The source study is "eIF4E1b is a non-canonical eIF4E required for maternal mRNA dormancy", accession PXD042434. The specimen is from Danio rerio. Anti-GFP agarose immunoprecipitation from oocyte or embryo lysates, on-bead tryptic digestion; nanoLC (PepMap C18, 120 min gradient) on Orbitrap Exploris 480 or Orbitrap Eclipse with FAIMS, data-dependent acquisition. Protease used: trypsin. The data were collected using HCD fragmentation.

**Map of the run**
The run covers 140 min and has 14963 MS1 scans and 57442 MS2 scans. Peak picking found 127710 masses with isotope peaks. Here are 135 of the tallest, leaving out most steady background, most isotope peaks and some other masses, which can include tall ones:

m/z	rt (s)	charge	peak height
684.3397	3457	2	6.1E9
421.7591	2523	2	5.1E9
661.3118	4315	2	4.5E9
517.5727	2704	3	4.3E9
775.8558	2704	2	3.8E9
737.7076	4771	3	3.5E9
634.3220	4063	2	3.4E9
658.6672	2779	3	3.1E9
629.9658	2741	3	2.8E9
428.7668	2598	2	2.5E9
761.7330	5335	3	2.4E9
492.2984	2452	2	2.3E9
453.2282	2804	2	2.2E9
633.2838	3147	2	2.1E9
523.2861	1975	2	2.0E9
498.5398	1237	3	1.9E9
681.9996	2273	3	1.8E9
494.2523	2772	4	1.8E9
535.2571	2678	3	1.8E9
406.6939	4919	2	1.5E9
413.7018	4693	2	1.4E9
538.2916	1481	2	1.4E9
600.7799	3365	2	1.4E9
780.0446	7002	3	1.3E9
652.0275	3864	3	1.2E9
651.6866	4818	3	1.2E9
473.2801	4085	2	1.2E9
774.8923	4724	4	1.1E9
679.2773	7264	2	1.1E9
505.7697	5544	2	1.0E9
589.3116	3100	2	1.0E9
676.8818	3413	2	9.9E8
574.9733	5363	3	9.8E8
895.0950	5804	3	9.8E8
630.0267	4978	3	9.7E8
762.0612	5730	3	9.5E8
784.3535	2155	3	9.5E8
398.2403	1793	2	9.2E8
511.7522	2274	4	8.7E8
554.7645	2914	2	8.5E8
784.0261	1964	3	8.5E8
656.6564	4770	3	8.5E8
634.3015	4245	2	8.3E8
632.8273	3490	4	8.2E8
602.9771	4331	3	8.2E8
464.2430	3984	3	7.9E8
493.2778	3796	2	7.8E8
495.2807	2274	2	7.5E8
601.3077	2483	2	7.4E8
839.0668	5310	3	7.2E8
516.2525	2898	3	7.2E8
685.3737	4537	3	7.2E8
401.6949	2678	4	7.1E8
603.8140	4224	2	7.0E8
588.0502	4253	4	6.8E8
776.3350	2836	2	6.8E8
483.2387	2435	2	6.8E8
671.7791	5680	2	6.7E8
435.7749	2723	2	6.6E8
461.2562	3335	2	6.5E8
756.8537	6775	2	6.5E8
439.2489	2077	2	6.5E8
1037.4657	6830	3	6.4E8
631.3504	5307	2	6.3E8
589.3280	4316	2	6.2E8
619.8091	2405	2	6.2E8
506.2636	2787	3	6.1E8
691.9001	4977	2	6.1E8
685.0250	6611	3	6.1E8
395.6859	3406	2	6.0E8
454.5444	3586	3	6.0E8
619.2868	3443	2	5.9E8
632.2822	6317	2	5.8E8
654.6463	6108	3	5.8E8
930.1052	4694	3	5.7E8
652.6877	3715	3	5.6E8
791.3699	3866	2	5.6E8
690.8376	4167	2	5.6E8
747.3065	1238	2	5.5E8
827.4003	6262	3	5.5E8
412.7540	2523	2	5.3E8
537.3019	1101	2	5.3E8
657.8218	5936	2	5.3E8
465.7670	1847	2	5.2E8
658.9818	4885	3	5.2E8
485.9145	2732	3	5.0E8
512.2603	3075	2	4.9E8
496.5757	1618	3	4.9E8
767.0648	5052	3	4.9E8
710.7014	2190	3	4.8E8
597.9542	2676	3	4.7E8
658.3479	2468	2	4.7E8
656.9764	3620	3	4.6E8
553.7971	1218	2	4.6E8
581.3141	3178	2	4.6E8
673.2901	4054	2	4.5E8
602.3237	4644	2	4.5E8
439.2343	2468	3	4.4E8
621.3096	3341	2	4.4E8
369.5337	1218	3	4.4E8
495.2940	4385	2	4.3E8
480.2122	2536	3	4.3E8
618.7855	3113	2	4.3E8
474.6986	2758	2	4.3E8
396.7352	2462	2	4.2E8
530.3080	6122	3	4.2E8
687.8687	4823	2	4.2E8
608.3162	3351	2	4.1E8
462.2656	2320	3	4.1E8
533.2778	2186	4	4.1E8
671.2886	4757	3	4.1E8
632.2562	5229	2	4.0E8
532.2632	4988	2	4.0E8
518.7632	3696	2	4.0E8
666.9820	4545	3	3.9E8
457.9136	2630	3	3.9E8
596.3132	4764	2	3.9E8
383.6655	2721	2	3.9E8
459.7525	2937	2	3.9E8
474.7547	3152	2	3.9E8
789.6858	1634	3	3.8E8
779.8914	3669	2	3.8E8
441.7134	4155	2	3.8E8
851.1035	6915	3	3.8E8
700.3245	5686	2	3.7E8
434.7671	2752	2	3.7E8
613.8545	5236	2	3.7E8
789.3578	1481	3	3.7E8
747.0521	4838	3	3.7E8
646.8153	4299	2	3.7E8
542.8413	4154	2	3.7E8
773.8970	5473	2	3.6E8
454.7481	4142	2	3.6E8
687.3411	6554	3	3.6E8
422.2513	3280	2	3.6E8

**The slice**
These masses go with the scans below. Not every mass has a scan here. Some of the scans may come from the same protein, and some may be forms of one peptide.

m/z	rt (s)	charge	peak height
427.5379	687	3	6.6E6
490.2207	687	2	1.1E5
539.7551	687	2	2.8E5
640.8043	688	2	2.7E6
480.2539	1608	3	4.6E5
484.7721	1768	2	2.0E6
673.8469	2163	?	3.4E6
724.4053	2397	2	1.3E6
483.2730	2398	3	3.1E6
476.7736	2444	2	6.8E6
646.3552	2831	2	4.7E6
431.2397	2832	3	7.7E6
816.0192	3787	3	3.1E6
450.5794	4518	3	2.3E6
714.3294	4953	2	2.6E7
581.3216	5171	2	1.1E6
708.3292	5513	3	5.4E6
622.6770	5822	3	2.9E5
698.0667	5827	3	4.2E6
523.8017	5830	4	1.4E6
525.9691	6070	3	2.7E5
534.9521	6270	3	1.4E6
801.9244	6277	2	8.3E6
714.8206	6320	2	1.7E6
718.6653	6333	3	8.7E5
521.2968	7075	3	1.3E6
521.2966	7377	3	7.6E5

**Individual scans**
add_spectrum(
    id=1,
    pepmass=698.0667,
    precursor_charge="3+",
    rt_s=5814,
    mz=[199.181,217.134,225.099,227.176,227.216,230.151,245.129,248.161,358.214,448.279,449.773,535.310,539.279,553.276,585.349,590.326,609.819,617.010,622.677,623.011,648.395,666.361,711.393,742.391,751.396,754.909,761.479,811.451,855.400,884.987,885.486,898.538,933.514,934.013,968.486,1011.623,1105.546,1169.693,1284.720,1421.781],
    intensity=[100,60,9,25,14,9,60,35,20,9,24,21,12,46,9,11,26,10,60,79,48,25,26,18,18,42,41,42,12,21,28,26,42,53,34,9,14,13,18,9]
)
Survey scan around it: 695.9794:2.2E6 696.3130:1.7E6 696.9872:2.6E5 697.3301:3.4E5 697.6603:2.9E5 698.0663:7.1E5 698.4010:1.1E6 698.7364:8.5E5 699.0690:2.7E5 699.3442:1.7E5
Proposed sequence: LLPFLSHDSALHILSTVTK
Confidence in the match: 0.99
Alternative assignments: n/a
From: PAT1 homolog 2 (patl2, E7FAC4)
Fragment assignments:
199.181: a2
217.134: PF-CO internal
225.099: SH internal
227.176: b2
230.151: y2-H2O
245.129: PF internal
248.161: y2
358.214: LPF internal
448.279: y4
449.773: y8++
535.310: y5
585.349: y11++
590.326: y16+++
622.677: y17+++
623.011: y17+++ isotope
648.395: y6
666.361: b12++
711.393: y13++
754.909: y14++
761.479: y7
811.451: y15++
884.987: y16++
885.486: y16++ isotope
898.538: y8
933.514: y17++
934.013: y17++ isotope
1011.623: y9
1169.693: y11
1284.720: y12
1421.781: y13

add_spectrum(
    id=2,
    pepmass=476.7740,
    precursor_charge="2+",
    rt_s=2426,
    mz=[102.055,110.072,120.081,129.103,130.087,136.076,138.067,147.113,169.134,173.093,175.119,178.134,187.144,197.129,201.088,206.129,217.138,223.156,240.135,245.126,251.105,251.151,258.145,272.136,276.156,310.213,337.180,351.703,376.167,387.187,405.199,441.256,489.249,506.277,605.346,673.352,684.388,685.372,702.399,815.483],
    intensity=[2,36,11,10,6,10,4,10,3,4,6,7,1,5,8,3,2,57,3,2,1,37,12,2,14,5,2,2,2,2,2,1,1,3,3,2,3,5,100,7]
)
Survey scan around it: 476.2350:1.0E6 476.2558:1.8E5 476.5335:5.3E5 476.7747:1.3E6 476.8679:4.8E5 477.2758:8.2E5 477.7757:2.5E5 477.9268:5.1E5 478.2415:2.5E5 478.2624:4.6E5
Proposed sequence: HLPVLMSR
Confidence in the match: 0.99
Alternative assignments: n/a
From: PAT1 homolog 2 (patl2, E7FAC4)
Fragment assignments:
110.072: imm. H
169.134: PV-CO internal
175.119: y1
197.129: PV internal
223.156: a2
245.126: y2-NH3
251.151: b2
310.213: LPV internal
351.703: y6++
376.167: y3-NH3
441.256: PVLM internal
489.249: y4-NH3
506.277: y4
605.346: y5
684.388: y6-H2O
685.372: y6-NH3
702.399: y6
815.483: y7

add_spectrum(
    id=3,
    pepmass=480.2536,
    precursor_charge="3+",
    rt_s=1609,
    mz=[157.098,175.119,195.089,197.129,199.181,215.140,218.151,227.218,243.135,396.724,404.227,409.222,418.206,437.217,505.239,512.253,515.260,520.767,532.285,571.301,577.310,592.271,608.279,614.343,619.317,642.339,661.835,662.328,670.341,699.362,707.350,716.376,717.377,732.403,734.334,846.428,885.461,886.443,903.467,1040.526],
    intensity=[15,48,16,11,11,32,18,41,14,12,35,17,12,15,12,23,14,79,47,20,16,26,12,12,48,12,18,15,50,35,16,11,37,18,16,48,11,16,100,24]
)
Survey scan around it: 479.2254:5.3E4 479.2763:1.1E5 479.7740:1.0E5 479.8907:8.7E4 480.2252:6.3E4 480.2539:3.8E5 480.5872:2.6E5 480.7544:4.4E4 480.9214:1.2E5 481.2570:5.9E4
Proposed sequence: VGELHGNLSQTQR
Confidence in the match: 0.99
Alternative assignments: n/a
From: RNA helicase (ddx27, Q6DRN0)
Fragment assignments:
157.098: b2
175.119: y1
195.089: HG internal
215.140: EL-CO internal
243.135: EL internal
404.227: y3
437.217: GELH internal
512.253: y9-NH3++
515.260: y4-NH3
520.767: y9++
532.285: y4
577.310: y10++
619.317: y5
661.835: y12-NH3++
670.341: y12++
707.350: b7
732.403: y6
885.461: y8-H2O
886.443: y8-NH3
903.467: y8
1040.526: y9

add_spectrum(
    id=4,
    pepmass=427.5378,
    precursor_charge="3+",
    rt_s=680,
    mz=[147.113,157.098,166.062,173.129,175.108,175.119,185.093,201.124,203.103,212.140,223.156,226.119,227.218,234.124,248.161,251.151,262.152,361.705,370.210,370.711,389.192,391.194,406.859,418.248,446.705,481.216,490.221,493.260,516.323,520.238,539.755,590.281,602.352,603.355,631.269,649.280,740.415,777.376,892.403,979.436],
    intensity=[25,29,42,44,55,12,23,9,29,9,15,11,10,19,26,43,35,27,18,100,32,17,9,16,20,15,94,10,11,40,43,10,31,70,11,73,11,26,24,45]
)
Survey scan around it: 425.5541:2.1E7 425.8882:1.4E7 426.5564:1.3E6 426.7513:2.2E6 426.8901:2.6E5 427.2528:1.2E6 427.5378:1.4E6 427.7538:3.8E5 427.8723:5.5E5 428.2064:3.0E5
Proposed sequence: TTVSDKEEESR
Confidence in the match: 0.99
Alternative assignments: n/a
From: PAT1 homolog 2 (patl2, E7FAC4)
Fragment assignments:
173.129: TV-CO internal
175.108: a2
175.119: y1
185.093: b2-H2O
201.124: TV internal
203.103: b2
262.152: y2
389.192: y6++
391.194: y3
446.705: y7++
481.216: y8-H2O++
490.221: y8++
520.238: y4
539.755: y9++
590.281: y10++
631.269: y5-H2O
649.280: y5
777.376: y6
892.403: y7
979.436: y8

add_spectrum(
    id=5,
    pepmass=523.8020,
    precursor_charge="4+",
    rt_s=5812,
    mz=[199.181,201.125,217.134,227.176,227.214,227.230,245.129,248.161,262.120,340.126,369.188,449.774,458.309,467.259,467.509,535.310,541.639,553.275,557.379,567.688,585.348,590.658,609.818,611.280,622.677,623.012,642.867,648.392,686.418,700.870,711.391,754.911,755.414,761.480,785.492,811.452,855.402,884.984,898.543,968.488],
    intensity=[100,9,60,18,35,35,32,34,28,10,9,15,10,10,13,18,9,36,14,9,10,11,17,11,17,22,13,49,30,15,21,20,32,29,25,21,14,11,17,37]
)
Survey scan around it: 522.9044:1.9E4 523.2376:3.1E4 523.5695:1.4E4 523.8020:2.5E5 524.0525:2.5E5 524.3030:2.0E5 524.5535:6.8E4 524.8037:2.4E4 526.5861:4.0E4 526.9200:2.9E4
Same neutral mass as scan 1, in a different charge state and at about the same time. Shared peaks include that scan's y8, y8++, y11++, y13++, y14++, y15++, y16++ and y17+++.
Proposed sequence: LLPFLSHDSALHILSTVTK
Confidence in the match: 0.99
Alternative assignments: n/a
From: PAT1 homolog 2 (patl2, E7FAC4)
Fragment assignments:
199.181: a2
201.125: LS internal
217.134: PF-CO internal
227.176: b2
245.129: PF internal
248.161: y2
340.126: SHD internal
449.774: y8++
467.259: y17++++
467.509: y17++++ isotope
535.310: y5
585.348: y11++
622.677: y17+++
623.012: y17+++ isotope
642.867: y12++
648.392: y6
711.391: y13++
754.911: y14++
755.414: y14++ isotope
761.480: y7
811.452: y15++
884.984: y16++
898.543: y8

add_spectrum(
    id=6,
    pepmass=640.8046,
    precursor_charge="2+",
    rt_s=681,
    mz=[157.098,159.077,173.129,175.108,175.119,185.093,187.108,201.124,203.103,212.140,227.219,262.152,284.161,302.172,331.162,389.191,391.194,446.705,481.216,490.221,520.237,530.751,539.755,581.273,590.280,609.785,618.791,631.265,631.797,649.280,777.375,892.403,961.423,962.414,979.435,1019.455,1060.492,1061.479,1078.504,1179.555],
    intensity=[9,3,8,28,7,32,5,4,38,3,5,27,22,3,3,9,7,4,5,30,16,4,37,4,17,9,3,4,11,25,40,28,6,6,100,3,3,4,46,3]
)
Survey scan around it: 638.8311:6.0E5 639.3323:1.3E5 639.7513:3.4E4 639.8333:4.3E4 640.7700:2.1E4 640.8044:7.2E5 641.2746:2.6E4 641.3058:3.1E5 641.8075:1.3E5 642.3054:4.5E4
Same neutral mass as scan 4, in a different charge state and at about the same time. Recurring here: scan 4's y6, y6++, y7, y7++, y8, y8++, y9++ and y10++.
Proposed sequence: TTVSDKEEESR
Confidence in the match: 0.99
Alternative assignments: n/a
From: PAT1 homolog 2 (patl2, E7FAC4)
Fragment assignments:
173.129: TV-CO internal
175.108: a2
175.119: y1
185.093: b2-H2O
187.108: VS internal
201.124: TV internal
203.103: b2
262.152: y2
284.161: b3-H2O
302.172: b3
331.162: SDK internal
389.191: y6++
391.194: y3
446.705: y7++
481.216: y8-H2O++
490.221: y8++
520.237: y4
530.751: y9-H2O++
539.755: y9++
581.273: y10-H2O++
590.280: y10++
631.265: y5-H2O
631.797: prec-H2O++
649.280: y5
777.375: y6
892.403: y7
961.423: y8-H2O
962.414: y8-NH3
979.435: y8
1019.455: b9
1060.492: y9-H2O
1061.479: y9-NH3
1078.504: y9
1179.555: y10

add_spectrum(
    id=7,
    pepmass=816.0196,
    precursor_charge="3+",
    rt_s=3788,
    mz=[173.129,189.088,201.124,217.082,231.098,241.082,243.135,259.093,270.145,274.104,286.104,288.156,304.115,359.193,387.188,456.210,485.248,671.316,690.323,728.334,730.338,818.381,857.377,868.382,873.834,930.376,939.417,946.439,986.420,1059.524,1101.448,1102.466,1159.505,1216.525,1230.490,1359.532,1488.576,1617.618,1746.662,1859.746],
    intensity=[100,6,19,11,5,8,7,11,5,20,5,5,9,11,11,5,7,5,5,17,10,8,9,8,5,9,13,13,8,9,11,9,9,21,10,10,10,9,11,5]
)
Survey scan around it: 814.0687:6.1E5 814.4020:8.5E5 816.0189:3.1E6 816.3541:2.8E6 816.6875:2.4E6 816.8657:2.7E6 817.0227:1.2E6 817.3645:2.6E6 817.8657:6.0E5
Proposed sequence: SISEGIIEEEEEDEEGGESNHK
Confidence in the match: 0.99
Alternative assignments: n/a
From: Protein phosphatase methylesterase 1 (ppme1, Q7ZV37)
Fragment assignments:
173.129: a2
201.124: b2
217.082: SE internal
231.098: EE-CO internal
241.082: EE-H2O internal
243.135: IE internal
259.093: EE internal
270.145: b3-H2O
274.104: SEG internal
288.156: b3
387.188: ISEG internal
456.210: b5-H2O
485.248: y4
671.316: y6
728.334: y7
857.377: y8
873.834: y15++
930.376: y16++
986.420: y9
1101.448: y10
1230.490: y11
1359.532: y12
1488.576: y13
1617.618: y14
1746.662: y15
1859.746: y16
Further peaks fit a co-eluting peptide: TSDLGGYASNDEFTR (2+, m/z 816.86): b2 189.088, b3 304.115, y7 868.382, y8 939.417, y10 1159.505, y11 1216.525

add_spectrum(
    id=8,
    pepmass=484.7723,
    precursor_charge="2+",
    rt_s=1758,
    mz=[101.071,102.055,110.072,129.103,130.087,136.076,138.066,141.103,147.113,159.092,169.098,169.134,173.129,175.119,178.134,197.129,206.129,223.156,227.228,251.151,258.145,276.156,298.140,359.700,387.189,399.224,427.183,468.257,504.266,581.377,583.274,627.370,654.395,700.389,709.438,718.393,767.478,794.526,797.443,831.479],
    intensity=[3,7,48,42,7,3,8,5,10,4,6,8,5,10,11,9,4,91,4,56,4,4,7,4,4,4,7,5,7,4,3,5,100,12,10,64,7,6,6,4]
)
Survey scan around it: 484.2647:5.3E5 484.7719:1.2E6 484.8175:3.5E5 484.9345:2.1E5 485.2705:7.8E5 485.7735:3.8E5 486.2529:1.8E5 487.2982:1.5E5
Against scan 2, this peptide measures about 16.00 Da heavier. The peaks in common include that scan's b2 and y1. Moved by the same mass, divided by the ion's charge: scan 2's y6 to 718.393, y6++ to 359.700, y7 to 831.479.
Proposed sequence: HLPVLM[+15.9949]SR
Confidence in the match: 0.90
Alternative assignments: n/a
From: PAT1 homolog 2 (patl2, E7FAC4)
Fragment assignments:
110.072: imm. H
169.134: PV-CO internal
175.119: y1
197.129: PV internal
223.156: a2
251.151: b2
359.700: y6++
504.266: y4-H2O
654.395: y6-CH4SO
700.389: y6-H2O
718.393: y6
767.478: y7-CH4SO
831.479: y7

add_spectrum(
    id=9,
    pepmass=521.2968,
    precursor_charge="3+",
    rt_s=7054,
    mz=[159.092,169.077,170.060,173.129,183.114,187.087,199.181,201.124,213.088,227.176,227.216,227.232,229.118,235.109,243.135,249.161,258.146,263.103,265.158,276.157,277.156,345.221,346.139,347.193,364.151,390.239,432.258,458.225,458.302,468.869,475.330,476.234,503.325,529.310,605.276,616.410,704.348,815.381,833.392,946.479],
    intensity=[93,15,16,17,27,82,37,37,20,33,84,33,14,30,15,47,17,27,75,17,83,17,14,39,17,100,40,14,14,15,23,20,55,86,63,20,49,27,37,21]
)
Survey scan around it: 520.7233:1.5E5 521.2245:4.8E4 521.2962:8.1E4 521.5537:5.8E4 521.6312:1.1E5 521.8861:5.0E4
Proposed sequence: LYLILLEVEEAEK
Confidence in the match: 0.99
Alternative assignments: n/a
From: PAT1 homolog 2 (patl2, E7FAC4)
Fragment assignments:
199.181: LI-CO internal
201.124: EV-CO internal
227.176: LI internal
229.118: EV internal
243.135: LE internal
249.161: a2
258.146: y2-H2O
276.157: y2
277.156: b2
347.193: y3
390.239: b3
458.225: y4-H2O
475.330: a4
476.234: y4
503.325: b4
605.276: y5
616.410: b5
704.348: y6
815.381: y7-H2O
833.392: y7
946.479: y8

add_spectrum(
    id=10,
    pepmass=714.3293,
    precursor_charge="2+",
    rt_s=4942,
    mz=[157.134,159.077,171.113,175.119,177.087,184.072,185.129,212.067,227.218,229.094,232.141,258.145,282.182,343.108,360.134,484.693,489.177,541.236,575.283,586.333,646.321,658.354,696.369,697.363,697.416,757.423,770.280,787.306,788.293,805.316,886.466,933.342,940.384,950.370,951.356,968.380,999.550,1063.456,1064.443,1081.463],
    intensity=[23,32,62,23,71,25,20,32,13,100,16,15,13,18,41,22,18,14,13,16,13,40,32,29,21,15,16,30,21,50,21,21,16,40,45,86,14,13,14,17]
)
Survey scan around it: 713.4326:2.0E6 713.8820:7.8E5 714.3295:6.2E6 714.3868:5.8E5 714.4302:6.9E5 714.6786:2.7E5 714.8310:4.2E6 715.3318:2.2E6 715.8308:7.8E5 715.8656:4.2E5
Proposed sequence: NNMESATGYLAVAS
Confidence in the match: 0.99
Alternative assignments: n/a
From: PAT1 homolog 2 (patl2, E7FAC4)
Fragment assignments:
157.134: LA-CO internal
159.077: y2-H2O
171.113: AV internal
177.087: y2
185.129: LA internal
212.067: b2-NH3
229.094: b2
258.145: y3-H2O
343.108: b3-NH3
360.134: b3
489.177: b4
787.306: b8-H2O
788.293: b8-NH3
805.316: b8
940.384: a9
950.370: b9-H2O
951.356: b9-NH3
968.380: b9
1063.456: b10-H2O
1064.443: b10-NH3
1081.463: b10

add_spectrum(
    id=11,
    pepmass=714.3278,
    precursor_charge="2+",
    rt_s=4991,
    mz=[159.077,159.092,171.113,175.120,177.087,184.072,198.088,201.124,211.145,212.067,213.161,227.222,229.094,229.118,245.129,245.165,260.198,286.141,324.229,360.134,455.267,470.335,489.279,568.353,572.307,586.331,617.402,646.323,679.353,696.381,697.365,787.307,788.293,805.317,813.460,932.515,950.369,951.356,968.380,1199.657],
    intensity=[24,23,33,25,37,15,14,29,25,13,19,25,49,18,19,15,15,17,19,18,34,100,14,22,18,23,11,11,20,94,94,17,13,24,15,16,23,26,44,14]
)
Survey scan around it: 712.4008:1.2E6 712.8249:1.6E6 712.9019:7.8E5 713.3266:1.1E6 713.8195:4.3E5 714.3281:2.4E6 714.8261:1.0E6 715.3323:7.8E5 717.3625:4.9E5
Same precursor as scan 10. Shared peaks include scan 10's b2, b3, b8, b9 and y2.
Proposed sequence: NNMESATGYLAVAS
Confidence in the match: 0.90
Alternative assignments: n/a
From: PAT1 homolog 2 (patl2, E7FAC4)
Fragment assignments:
159.077: y2-H2O
177.087: y2
212.067: b2-NH3
229.094: b2
360.134: b3
787.307: b8-H2O
788.293: b8-NH3
805.317: b8
950.369: b9-H2O
951.356: b9-NH3
968.380: b9

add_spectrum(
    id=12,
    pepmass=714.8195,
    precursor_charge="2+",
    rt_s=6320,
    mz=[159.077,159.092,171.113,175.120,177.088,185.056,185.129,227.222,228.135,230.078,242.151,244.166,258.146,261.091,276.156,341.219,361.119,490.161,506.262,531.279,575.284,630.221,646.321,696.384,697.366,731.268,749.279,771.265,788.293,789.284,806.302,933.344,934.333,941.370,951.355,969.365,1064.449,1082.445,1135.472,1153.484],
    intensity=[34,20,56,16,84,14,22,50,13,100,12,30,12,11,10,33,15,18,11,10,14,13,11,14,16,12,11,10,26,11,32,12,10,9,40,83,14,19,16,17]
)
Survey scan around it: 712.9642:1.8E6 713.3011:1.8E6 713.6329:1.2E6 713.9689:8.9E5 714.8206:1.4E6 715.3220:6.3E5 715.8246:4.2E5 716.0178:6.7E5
Against scan 10, this peptide measures about 0.98 Da heavier. Recurring here: scan 10's y2. Shifted by that mass: that scan's b2 to 230.078, b3 to 361.119, b4 to 490.161, b8 to 806.302, b9 to 969.365.
Proposed sequence: N[+0.9840]NMESATGYLAVAS
Confidence in the match: 0.85
Alternative assignments: NN[+0.9840]MESATGYLAVAS - 0.10
From: PAT1 homolog 2 (patl2, E7FAC4)
Fragment assignments for the leading candidate:
159.077: y2-H2O
171.113: AV internal
177.088: y2
185.129: LA internal
230.078: b2
242.151: AVA internal
258.146: y3-H2O
261.091: ME internal
276.156: y3
361.119: b3
490.161: b4
630.221: b6-H2O
731.268: b7-H2O
749.279: b7
788.293: b8-H2O
806.302: b8
941.370: a9
951.355: b9-H2O
969.365: b9
1082.445: b10
1135.472: b11-H2O
1153.484: b11

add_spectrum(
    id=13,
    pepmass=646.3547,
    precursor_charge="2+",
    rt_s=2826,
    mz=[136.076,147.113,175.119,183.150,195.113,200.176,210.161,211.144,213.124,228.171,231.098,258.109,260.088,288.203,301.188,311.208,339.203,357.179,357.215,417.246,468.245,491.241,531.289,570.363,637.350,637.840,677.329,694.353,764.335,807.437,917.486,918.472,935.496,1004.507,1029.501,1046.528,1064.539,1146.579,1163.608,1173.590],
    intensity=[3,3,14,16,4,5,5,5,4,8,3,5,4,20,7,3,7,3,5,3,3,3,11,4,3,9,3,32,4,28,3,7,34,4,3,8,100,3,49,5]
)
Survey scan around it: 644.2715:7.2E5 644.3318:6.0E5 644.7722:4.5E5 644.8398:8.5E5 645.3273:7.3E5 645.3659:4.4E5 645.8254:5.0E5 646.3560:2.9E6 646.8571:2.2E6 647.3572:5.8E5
Proposed sequence: KVEQLYNELR
Confidence in the match: 0.99
Alternative assignments: n/a
From: PAT1 homolog 2 (patl2, E7FAC4)
Fragment assignments:
136.076: imm. Y
175.119: y1
200.176: a2
210.161: b2-H2O
211.144: b2-NH3
228.171: b2
258.109: EQ internal
288.203: y2
339.203: b3-H2O
357.179: VEQ internal
357.215: b3
417.246: y3
531.289: y4
637.350: prec-H2O++
637.840: prec-NH3++
677.329: y5-NH3
694.353: y5
807.437: y6
917.486: y7-H2O
918.472: y7-NH3
935.496: y7
1004.507: b8
1046.528: y8-H2O
1064.539: y8
1146.579: y9-NH3
1163.608: y9

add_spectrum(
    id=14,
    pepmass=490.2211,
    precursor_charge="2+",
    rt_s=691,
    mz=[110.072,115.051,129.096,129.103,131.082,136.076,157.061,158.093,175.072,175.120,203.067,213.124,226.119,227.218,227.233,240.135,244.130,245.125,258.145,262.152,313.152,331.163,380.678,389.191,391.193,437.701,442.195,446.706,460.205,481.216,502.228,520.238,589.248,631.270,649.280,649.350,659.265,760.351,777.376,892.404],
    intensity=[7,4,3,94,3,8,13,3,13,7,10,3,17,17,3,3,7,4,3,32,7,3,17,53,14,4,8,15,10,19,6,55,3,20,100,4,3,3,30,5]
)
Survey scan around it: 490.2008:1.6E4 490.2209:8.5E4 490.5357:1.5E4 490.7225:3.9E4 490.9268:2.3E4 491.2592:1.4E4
Relative to scan 4, the neutral mass is about 301.16 Da lighter. The two peak together, so the shorter may have broken off the longer in the ion source. The peaks in common include scan 4's y2, y3, y4, y5, y6, y6++, y7 and y7++.
Proposed sequence: SDKEEESR
Confidence in the match: 0.99
Alternative assignments: n/a
From: PAT1 homolog 2 (patl2, E7FAC4)
Fragment assignments:
158.093: y1-NH3
175.072: a2
175.120: y1
203.067: b2
240.135: KE-H2O internal
244.130: DK internal
245.125: y2-NH3
258.145: KE internal
262.152: y2
313.152: b3-H2O
331.163: b3
380.678: y6-NH3++
389.191: y6++
391.193: y3
437.701: y7-H2O++
442.195: b4-H2O
446.706: y7++
460.205: b4
481.216: prec-H2O++
502.228: y4-H2O
520.238: y4
589.248: b5
631.270: y5-H2O
649.280: y5
760.351: y6-NH3
777.376: y6
892.404: y7

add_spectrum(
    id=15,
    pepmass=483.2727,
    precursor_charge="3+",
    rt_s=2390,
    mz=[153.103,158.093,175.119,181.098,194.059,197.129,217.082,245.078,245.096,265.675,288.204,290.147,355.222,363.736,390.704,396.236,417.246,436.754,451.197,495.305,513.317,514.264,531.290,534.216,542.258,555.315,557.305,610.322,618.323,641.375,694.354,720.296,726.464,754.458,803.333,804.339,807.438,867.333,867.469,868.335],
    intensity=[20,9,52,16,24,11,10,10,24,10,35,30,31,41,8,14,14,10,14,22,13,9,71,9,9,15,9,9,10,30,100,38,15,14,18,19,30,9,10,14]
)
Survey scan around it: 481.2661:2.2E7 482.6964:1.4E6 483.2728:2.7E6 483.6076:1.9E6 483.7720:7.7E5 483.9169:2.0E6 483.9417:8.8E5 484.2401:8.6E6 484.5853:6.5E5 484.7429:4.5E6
Compared with scan 13, the neutral mass is about 156.10 Da heavier. The peaks in common include scan 13's y1, y2, y3, y4, y5 and y6. Moved by the same mass: that scan's b3 to 513.317 (b4 here).
Proposed sequence: RKVEQLYNELR
Confidence in the match: 0.99
Alternative assignments: n/a
From: PAT1 homolog 2 (patl2, E7FAC4)
Fragment assignments:
158.093: y1-NH3
175.119: y1
288.204: y2
417.246: y3
495.305: b4-H2O
513.317: b4
514.264: y4-NH3
531.290: y4
641.375: b5
694.354: y5
726.464: a6
754.458: b6
807.438: y6

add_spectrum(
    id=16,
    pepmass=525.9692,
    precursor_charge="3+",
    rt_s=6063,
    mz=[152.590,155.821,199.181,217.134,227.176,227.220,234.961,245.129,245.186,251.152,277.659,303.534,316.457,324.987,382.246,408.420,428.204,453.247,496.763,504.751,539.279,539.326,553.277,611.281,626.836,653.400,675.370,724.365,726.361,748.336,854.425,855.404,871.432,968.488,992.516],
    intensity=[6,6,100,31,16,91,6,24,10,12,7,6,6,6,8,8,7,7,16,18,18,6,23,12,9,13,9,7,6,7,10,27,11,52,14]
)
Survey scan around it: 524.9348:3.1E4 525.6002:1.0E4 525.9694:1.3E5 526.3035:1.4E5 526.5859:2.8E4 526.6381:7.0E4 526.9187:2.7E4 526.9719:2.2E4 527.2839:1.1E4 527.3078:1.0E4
Compared with scan 1, this peptide measures about 516.29 Da lighter. The peaks in common include that scan's b2. Shifted by that mass, divided by the ion's charge: scan 1's y7 to 245.186 (y2 here), y8 to 382.246 (y3 here), y11 to 653.400 (y6 here), y13++ to 453.247 (y8++ here), y14++ to 496.763 (y9++ here).
Proposed sequence: LLPFLSHDSALHIL
Confidence in the match: 0.99
Alternative assignments: n/a
From: PAT1 homolog 2 (patl2, E7FAC4)
Fragment assignments:
199.181: a2
227.176: b2
245.186: y2
382.246: y3
453.247: y8++
496.763: y9++
626.836: y11++
653.400: y6
675.370: y12++
992.516: y9

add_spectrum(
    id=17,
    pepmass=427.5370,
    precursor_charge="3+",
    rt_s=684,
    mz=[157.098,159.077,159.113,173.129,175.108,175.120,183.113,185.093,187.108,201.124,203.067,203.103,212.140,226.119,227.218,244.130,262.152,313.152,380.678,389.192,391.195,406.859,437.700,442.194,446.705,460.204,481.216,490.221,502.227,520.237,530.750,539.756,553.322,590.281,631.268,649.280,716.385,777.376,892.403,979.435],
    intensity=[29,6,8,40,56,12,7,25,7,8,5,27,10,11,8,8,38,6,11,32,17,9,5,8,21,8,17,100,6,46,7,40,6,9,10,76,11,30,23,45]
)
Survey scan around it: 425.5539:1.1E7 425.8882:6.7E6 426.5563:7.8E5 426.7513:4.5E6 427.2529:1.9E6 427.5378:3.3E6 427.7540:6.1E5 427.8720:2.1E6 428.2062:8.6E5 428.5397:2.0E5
The same precursor as scan 4 and at about the same time. Shared peaks include scan 4's y6, y6++, y7, y7++, y8, y8++, y9++ and y10++.
Proposed sequence: TTVSDKEEESR
Confidence in the match: 0.99
Alternative assignments: n/a
From: PAT1 homolog 2 (patl2, E7FAC4)
Fragment assignments:
159.113: VS-CO internal
173.129: TV-CO internal
175.108: a2
175.120: y1
183.113: TV-H2O internal
185.093: b2-H2O
187.108: VS internal
201.124: TV internal
203.067: SD internal
203.103: b2
244.130: DK internal
262.152: y2
380.678: y6-NH3++
389.192: y6++
391.195: y3
437.700: y7-H2O++
446.705: y7++
460.204: SDKE internal
481.216: y8-H2O++
490.221: y8++
502.227: y4-H2O
520.237: y4
530.750: y9-H2O++
539.756: y9++
590.281: y10++
631.268: y5-H2O
649.280: y5
777.376: y6
892.403: y7
979.435: y8

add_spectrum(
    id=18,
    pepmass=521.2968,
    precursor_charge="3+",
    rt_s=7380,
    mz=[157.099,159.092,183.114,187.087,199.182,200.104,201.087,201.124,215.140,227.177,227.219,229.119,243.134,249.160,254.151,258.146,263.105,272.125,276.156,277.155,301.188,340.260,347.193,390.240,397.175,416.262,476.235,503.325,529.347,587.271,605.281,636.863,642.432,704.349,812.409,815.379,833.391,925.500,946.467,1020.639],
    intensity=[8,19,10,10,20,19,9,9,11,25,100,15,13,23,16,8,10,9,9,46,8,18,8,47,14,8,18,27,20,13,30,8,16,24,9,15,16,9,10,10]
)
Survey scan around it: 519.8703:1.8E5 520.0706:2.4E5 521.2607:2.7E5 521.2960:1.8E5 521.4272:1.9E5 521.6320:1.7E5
Same precursor as scan 9, but 5 min later. Shared peaks include that scan's b4, y2, y3, y4, y5, y6, y7 and y8.
Proposed sequence: LYLILLEVEEAEK
Confidence in the match: 0.99
Alternative assignments: n/a
From: PAT1 homolog 2 (patl2, E7FAC4)
Fragment assignments:
199.182: LI-CO internal
201.087: EA internal
201.124: EV-CO internal
215.140: LE-CO internal
227.177: LI internal
229.119: EV internal
243.134: LE internal
249.160: a2
258.146: y2-H2O
276.156: y2
277.155: b2
340.260: LIL internal
347.193: y3
390.240: b3
476.235: y4
503.325: b4
587.271: y5-H2O
605.281: y5
704.349: y6
815.379: y7-H2O
833.391: y7
946.467: y8

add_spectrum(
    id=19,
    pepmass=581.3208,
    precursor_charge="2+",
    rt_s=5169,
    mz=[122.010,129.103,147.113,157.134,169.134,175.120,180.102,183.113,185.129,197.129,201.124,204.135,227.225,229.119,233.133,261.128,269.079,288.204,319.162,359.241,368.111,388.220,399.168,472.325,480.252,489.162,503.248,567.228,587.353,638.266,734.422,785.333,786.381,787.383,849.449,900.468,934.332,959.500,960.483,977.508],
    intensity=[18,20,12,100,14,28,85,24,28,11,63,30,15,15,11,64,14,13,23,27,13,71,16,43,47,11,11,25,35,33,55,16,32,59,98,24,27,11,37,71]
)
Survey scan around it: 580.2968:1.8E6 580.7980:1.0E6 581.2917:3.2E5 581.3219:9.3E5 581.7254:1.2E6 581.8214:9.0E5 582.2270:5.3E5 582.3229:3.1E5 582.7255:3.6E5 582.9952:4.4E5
Proposed sequence: ALQDFDLALR
Confidence in the match: 0.99
Alternative assignments: n/a
From: RNA helicase (ddx27, Q6DRN0)
Fragment assignments:
157.134: a2
175.120: y1
185.129: b2
201.124: DL-CO internal
229.119: DL internal
288.204: y2
359.241: y3
472.325: y4
480.252: y8-H2O++
587.353: y5
734.422: y6
849.449: y7
959.500: y8-H2O
960.483: y8-NH3
977.508: y8

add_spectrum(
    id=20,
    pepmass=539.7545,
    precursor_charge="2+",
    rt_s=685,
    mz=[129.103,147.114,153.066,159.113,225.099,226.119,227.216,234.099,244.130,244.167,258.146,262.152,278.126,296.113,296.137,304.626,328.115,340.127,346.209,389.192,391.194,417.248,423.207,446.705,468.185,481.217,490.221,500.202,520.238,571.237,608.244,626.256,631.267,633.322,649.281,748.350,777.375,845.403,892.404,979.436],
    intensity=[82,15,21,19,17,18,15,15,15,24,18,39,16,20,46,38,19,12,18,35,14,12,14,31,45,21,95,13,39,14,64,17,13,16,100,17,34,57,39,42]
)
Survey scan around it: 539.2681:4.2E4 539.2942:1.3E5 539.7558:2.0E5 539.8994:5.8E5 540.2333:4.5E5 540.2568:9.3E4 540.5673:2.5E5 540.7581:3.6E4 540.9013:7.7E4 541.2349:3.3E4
Relative to scan 14, the neutral mass is about 99.07 Da heavier. The two peak together, so the shorter may have broken off the longer in the ion source. Shared peaks include that scan's y2, y3, y4, y5, y6, y6++, y7 and y7++.
Proposed sequence: VSDKEEESR
Confidence in the match: 0.99
Alternative assignments: n/a
From: PAT1 homolog 2 (patl2, E7FAC4)
Fragment assignments:
159.113: a2
244.130: DK internal
258.146: KE internal
262.152: y2
389.192: y6++
391.194: y3
446.705: y7++
481.217: y8-H2O++
490.221: y8++
520.238: y4
631.267: y5-H2O
649.281: y5
777.375: y6
892.404: y7
979.436: y8

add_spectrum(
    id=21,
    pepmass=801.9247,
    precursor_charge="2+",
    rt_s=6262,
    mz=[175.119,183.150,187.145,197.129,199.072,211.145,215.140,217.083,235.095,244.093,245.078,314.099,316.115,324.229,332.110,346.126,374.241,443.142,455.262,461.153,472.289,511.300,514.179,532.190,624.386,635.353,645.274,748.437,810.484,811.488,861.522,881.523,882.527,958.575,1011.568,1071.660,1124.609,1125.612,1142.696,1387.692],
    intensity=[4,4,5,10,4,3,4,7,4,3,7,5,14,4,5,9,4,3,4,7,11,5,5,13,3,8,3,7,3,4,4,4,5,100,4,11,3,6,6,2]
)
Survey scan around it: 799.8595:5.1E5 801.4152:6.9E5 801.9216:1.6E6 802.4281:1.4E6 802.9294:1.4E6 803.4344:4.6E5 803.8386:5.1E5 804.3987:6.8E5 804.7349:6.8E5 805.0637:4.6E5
Proposed sequence: DTDEALPILYPSLR
Confidence in the match: 0.99
Alternative assignments: n/a
From: PAT1 homolog 2 (patl2, E7FAC4)
Fragment assignments:
175.119: y1
183.150: LP-CO internal
199.072: b2-H2O
211.145: LP internal
217.083: b2
245.078: DE internal
314.099: b3-H2O
316.115: DEA internal
324.229: LPI internal
332.110: b3
346.126: TDE internal
443.142: b4-H2O
455.262: y4-NH3
461.153: b4
472.289: y4
514.179: b5-H2O
532.190: b5
635.353: y5
645.274: b6
748.437: y6
861.522: y7
958.575: y8
1071.660: y9
1142.696: y10

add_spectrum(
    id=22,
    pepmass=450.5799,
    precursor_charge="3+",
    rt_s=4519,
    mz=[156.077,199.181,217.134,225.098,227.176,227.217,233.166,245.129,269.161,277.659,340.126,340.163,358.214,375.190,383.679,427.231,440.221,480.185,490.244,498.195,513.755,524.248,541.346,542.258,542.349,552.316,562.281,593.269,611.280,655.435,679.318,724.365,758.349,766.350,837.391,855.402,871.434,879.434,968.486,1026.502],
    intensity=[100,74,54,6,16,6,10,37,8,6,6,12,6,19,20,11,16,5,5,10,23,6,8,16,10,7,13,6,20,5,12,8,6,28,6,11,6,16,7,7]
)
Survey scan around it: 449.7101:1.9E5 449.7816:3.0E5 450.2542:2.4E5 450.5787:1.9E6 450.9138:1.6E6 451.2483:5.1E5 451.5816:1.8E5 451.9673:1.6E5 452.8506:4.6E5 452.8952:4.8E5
Against scan 16, this peptide measures about 226.17 Da lighter. Recurring here: scan 16's b2. Moved by the same mass, divided by the ion's charge: scan 16's y3 to 156.077 (y1 here), y6 to 427.231 (y4 here), y8++ to 340.163 (y6++ here), y9 to 766.350 (y7 here), y9++ to 383.679 (y7++ here).
Proposed sequence: LLPFLSHDSALH
Confidence in the match: 0.99
Alternative assignments: n/a
From: PAT1 homolog 2 (patl2, E7FAC4)
Fragment assignments:
156.077: y1
199.181: a2
217.134: PF-CO internal
225.098: SH internal
227.176: b2
245.129: PF internal
269.161: y2
340.126: SHD internal
340.163: y6++
358.214: LPF internal
375.190: y10+++
383.679: y7++
427.231: y4
440.221: y8++
513.755: y9++
524.248: y5-H2O
542.258: y5
562.281: y10++
679.318: y6
766.350: y7
879.434: y8
1026.502: y9

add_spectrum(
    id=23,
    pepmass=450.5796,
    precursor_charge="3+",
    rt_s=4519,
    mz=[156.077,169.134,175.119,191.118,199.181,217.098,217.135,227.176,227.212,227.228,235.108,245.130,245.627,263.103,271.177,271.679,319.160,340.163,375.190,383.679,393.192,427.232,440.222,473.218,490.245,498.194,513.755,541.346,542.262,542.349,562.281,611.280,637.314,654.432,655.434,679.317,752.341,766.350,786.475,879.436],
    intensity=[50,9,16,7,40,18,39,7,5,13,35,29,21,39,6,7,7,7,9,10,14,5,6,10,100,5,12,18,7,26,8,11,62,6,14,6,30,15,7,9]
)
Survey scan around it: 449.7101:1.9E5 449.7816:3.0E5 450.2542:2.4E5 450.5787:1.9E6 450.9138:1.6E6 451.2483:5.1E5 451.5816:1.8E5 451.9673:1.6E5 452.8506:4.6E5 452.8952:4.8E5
Same precursor as scan 22 and at about the same time. Shared peaks include that scan's y6++, y7, y7++, y8, y8++, y9++, y10++ and y10+++.
Proposed sequence: LLPFLSHDSALH
Confidence in the match: 0.99
Alternative assignments: n/a
From: PAT1 homolog 2 (patl2, E7FAC4)
Fragment assignments:
156.077: y1
199.181: a2
227.176: b2
340.163: y6++
375.190: y10+++
383.679: y7++
427.232: y4
440.222: y8++
513.755: y9++
542.262: y5
562.281: y10++
679.317: y6
766.350: y7
879.436: y8

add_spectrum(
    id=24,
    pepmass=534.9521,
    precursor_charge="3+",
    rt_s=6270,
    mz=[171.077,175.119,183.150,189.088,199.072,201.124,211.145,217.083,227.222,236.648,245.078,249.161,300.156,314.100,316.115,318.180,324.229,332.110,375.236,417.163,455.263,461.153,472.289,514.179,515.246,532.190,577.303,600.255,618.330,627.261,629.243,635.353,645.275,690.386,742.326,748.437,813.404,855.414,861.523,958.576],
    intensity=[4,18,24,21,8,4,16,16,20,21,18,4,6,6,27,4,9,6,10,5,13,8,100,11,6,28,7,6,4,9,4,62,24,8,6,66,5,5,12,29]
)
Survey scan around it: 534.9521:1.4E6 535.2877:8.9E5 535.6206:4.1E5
The same neutral mass as scan 21, at another charge and at about the same time. Recurring here: scan 21's b5, b6, y1, y4, y5, y6, y7 and y8.
Proposed sequence: DTDEALPILYPSLR
Confidence in the match: 0.99
Alternative assignments: n/a
From: PAT1 homolog 2 (patl2, E7FAC4)
Fragment assignments:
175.119: y1
183.150: LP-CO internal
189.088: a2
199.072: b2-H2O
201.124: SL internal
211.145: LP internal
217.083: b2
236.648: y4++
245.078: DE internal
314.100: b3-H2O
316.115: DEA internal
318.180: y5++
324.229: LPI internal
332.110: b3
375.236: y3
417.163: TDEA internal
455.263: y4-NH3
461.153: b4
472.289: y4
514.179: b5-H2O
532.190: b5
618.330: y5-NH3
627.261: b6-H2O
635.353: y5
645.275: b6
742.326: b7
748.437: y6
855.414: b8
861.523: y7
958.576: y8

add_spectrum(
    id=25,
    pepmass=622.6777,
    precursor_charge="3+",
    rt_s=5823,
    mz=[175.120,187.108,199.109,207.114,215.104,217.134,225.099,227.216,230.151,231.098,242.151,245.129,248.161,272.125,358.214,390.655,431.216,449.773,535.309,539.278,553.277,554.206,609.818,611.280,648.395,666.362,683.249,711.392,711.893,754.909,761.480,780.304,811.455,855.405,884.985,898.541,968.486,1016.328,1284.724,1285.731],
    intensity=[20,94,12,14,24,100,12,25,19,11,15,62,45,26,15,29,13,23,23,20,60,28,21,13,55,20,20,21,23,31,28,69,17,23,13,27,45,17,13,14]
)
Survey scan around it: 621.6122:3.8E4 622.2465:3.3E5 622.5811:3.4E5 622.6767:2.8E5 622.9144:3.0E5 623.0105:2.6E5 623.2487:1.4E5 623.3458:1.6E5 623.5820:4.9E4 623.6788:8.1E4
Compared with scan 1, this peptide measures about 226.17 Da lighter. Recurring here: scan 1's y7, y8, y8++, y12, y13++, y14++, y15++ and y16++. Moved by the same mass, divided by the ion's charge: that scan's b12++ to 553.277 (b10++ here).
Proposed sequence: PFLSHDSALHILSTVTK
Confidence in the match: 0.99
Alternative assignments: n/a
From: PAT1 homolog 2 (patl2, E7FAC4)
Fragment assignments:
217.134: a2
225.099: SH internal
230.151: y2-H2O
245.129: b2
248.161: y2
358.214: b3
449.773: y8++
535.309: y5
553.277: b10++
609.818: b11++
648.395: y6
666.362: b12++
711.392: y13++
711.893: y13++ isotope
754.909: y14++
761.480: y7
811.455: y15++
855.405: b8
884.985: y16++
898.541: y8
968.486: b9
1284.724: y12
1285.731: y12 isotope

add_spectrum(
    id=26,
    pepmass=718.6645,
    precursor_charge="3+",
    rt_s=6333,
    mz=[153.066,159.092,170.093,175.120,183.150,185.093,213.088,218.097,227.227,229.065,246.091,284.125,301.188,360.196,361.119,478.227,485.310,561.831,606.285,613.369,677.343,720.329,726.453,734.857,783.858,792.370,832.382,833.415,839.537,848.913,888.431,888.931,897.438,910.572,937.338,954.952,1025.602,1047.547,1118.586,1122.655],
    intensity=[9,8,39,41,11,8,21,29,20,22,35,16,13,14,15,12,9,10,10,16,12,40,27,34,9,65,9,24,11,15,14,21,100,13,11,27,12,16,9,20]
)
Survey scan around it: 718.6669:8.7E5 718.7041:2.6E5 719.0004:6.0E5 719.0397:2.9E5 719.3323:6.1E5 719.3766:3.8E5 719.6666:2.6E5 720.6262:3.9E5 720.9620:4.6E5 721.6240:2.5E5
Proposed sequence: no reliable match

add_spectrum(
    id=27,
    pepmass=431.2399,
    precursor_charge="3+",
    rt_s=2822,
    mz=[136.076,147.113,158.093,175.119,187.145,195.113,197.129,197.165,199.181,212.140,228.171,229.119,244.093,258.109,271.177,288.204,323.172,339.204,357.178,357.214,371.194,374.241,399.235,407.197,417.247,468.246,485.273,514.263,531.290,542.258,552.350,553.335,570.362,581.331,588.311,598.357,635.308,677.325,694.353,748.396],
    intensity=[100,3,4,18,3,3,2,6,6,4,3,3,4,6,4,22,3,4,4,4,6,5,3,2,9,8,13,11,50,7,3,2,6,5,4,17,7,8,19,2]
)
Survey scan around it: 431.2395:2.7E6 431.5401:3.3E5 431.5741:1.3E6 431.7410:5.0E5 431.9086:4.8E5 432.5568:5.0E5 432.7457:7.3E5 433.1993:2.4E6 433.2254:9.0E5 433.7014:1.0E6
The same neutral mass as scan 13, at another charge and at about the same time. Recurring here: scan 13's b2, b3, y1, y2, y3, y4 and y5.
Proposed sequence: KVEQLYNELR
Confidence in the match: 0.99
Alternative assignments: n/a
From: PAT1 homolog 2 (patl2, E7FAC4)
Fragment assignments:
136.076: imm. Y
158.093: y1-NH3
175.119: y1
228.171: b2
229.119: VE internal
244.093: NE internal
258.109: EQ internal
271.177: y2-NH3
288.204: y2
339.204: b3-H2O
357.178: VEQ internal
357.214: b3
371.194: EQL internal
399.235: y3-H2O
417.247: y3
485.273: b4
514.263: y4-NH3
531.290: y4
570.362: a5
581.331: b5-NH3
598.357: b5
677.325: y5-NH3
694.353: y5

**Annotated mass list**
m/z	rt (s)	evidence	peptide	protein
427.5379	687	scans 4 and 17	TTVSDKEEESR	patl2
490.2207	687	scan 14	SDKEEESR	patl2
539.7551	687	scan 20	VSDKEEESR	patl2
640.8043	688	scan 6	TTVSDKEEESR	patl2
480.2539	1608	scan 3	VGELHGNLSQTQR	ddx27
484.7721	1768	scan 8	HLPVLM[+15.9949]SR	patl2
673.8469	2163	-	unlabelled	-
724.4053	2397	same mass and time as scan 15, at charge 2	RKVEQLYNELR	patl2
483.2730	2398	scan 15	RKVEQLYNELR	patl2
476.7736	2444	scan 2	HLPVLMSR	patl2
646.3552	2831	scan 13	KVEQLYNELR	patl2
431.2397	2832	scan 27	KVEQLYNELR	patl2
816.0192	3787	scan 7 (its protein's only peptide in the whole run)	SISEGIIEEEEEDEEGGESNHK	ppme1 (rests on one peptide)
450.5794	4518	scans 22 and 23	LLPFLSHDSALH	patl2
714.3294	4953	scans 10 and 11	NNMESATGYLAVAS	patl2
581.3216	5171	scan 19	ALQDFDLALR	ddx27
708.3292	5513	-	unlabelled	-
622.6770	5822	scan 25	PFLSHDSALHILSTVTK	patl2
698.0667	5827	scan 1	LLPFLSHDSALHILSTVTK	patl2
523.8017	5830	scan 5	LLPFLSHDSALHILSTVTK	patl2
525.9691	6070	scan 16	LLPFLSHDSALHIL	patl2
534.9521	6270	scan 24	DTDEALPILYPSLR	patl2
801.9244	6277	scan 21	DTDEALPILYPSLR	patl2
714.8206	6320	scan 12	N[+0.9840]NMESATGYLAVAS (site uncertain)	patl2
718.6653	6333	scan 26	unlabelled	-
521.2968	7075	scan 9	LYLILLEVEEAEK	patl2
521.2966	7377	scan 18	LYLILLEVEEAEK	patl2

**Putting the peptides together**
- Scans 1, 2, 4, 5, 6, 8, 9, 10, 11, 12, 13, 14, 15, 16, 17, 18, 20, 21, 22, 23, 24, 25 and 27: 13 peptides of PAT1 homolog 2 (patl2, E7FAC4). These scans cover residues 479-491, 494-504, 511-521, 547-587 and 701-714 of its 714 residues.
- Scans 3 and 19: 2 peptides of RNA helicase (ddx27, Q6DRN0). These scans cover residues 473-485 and 648-657 of its 776 residues.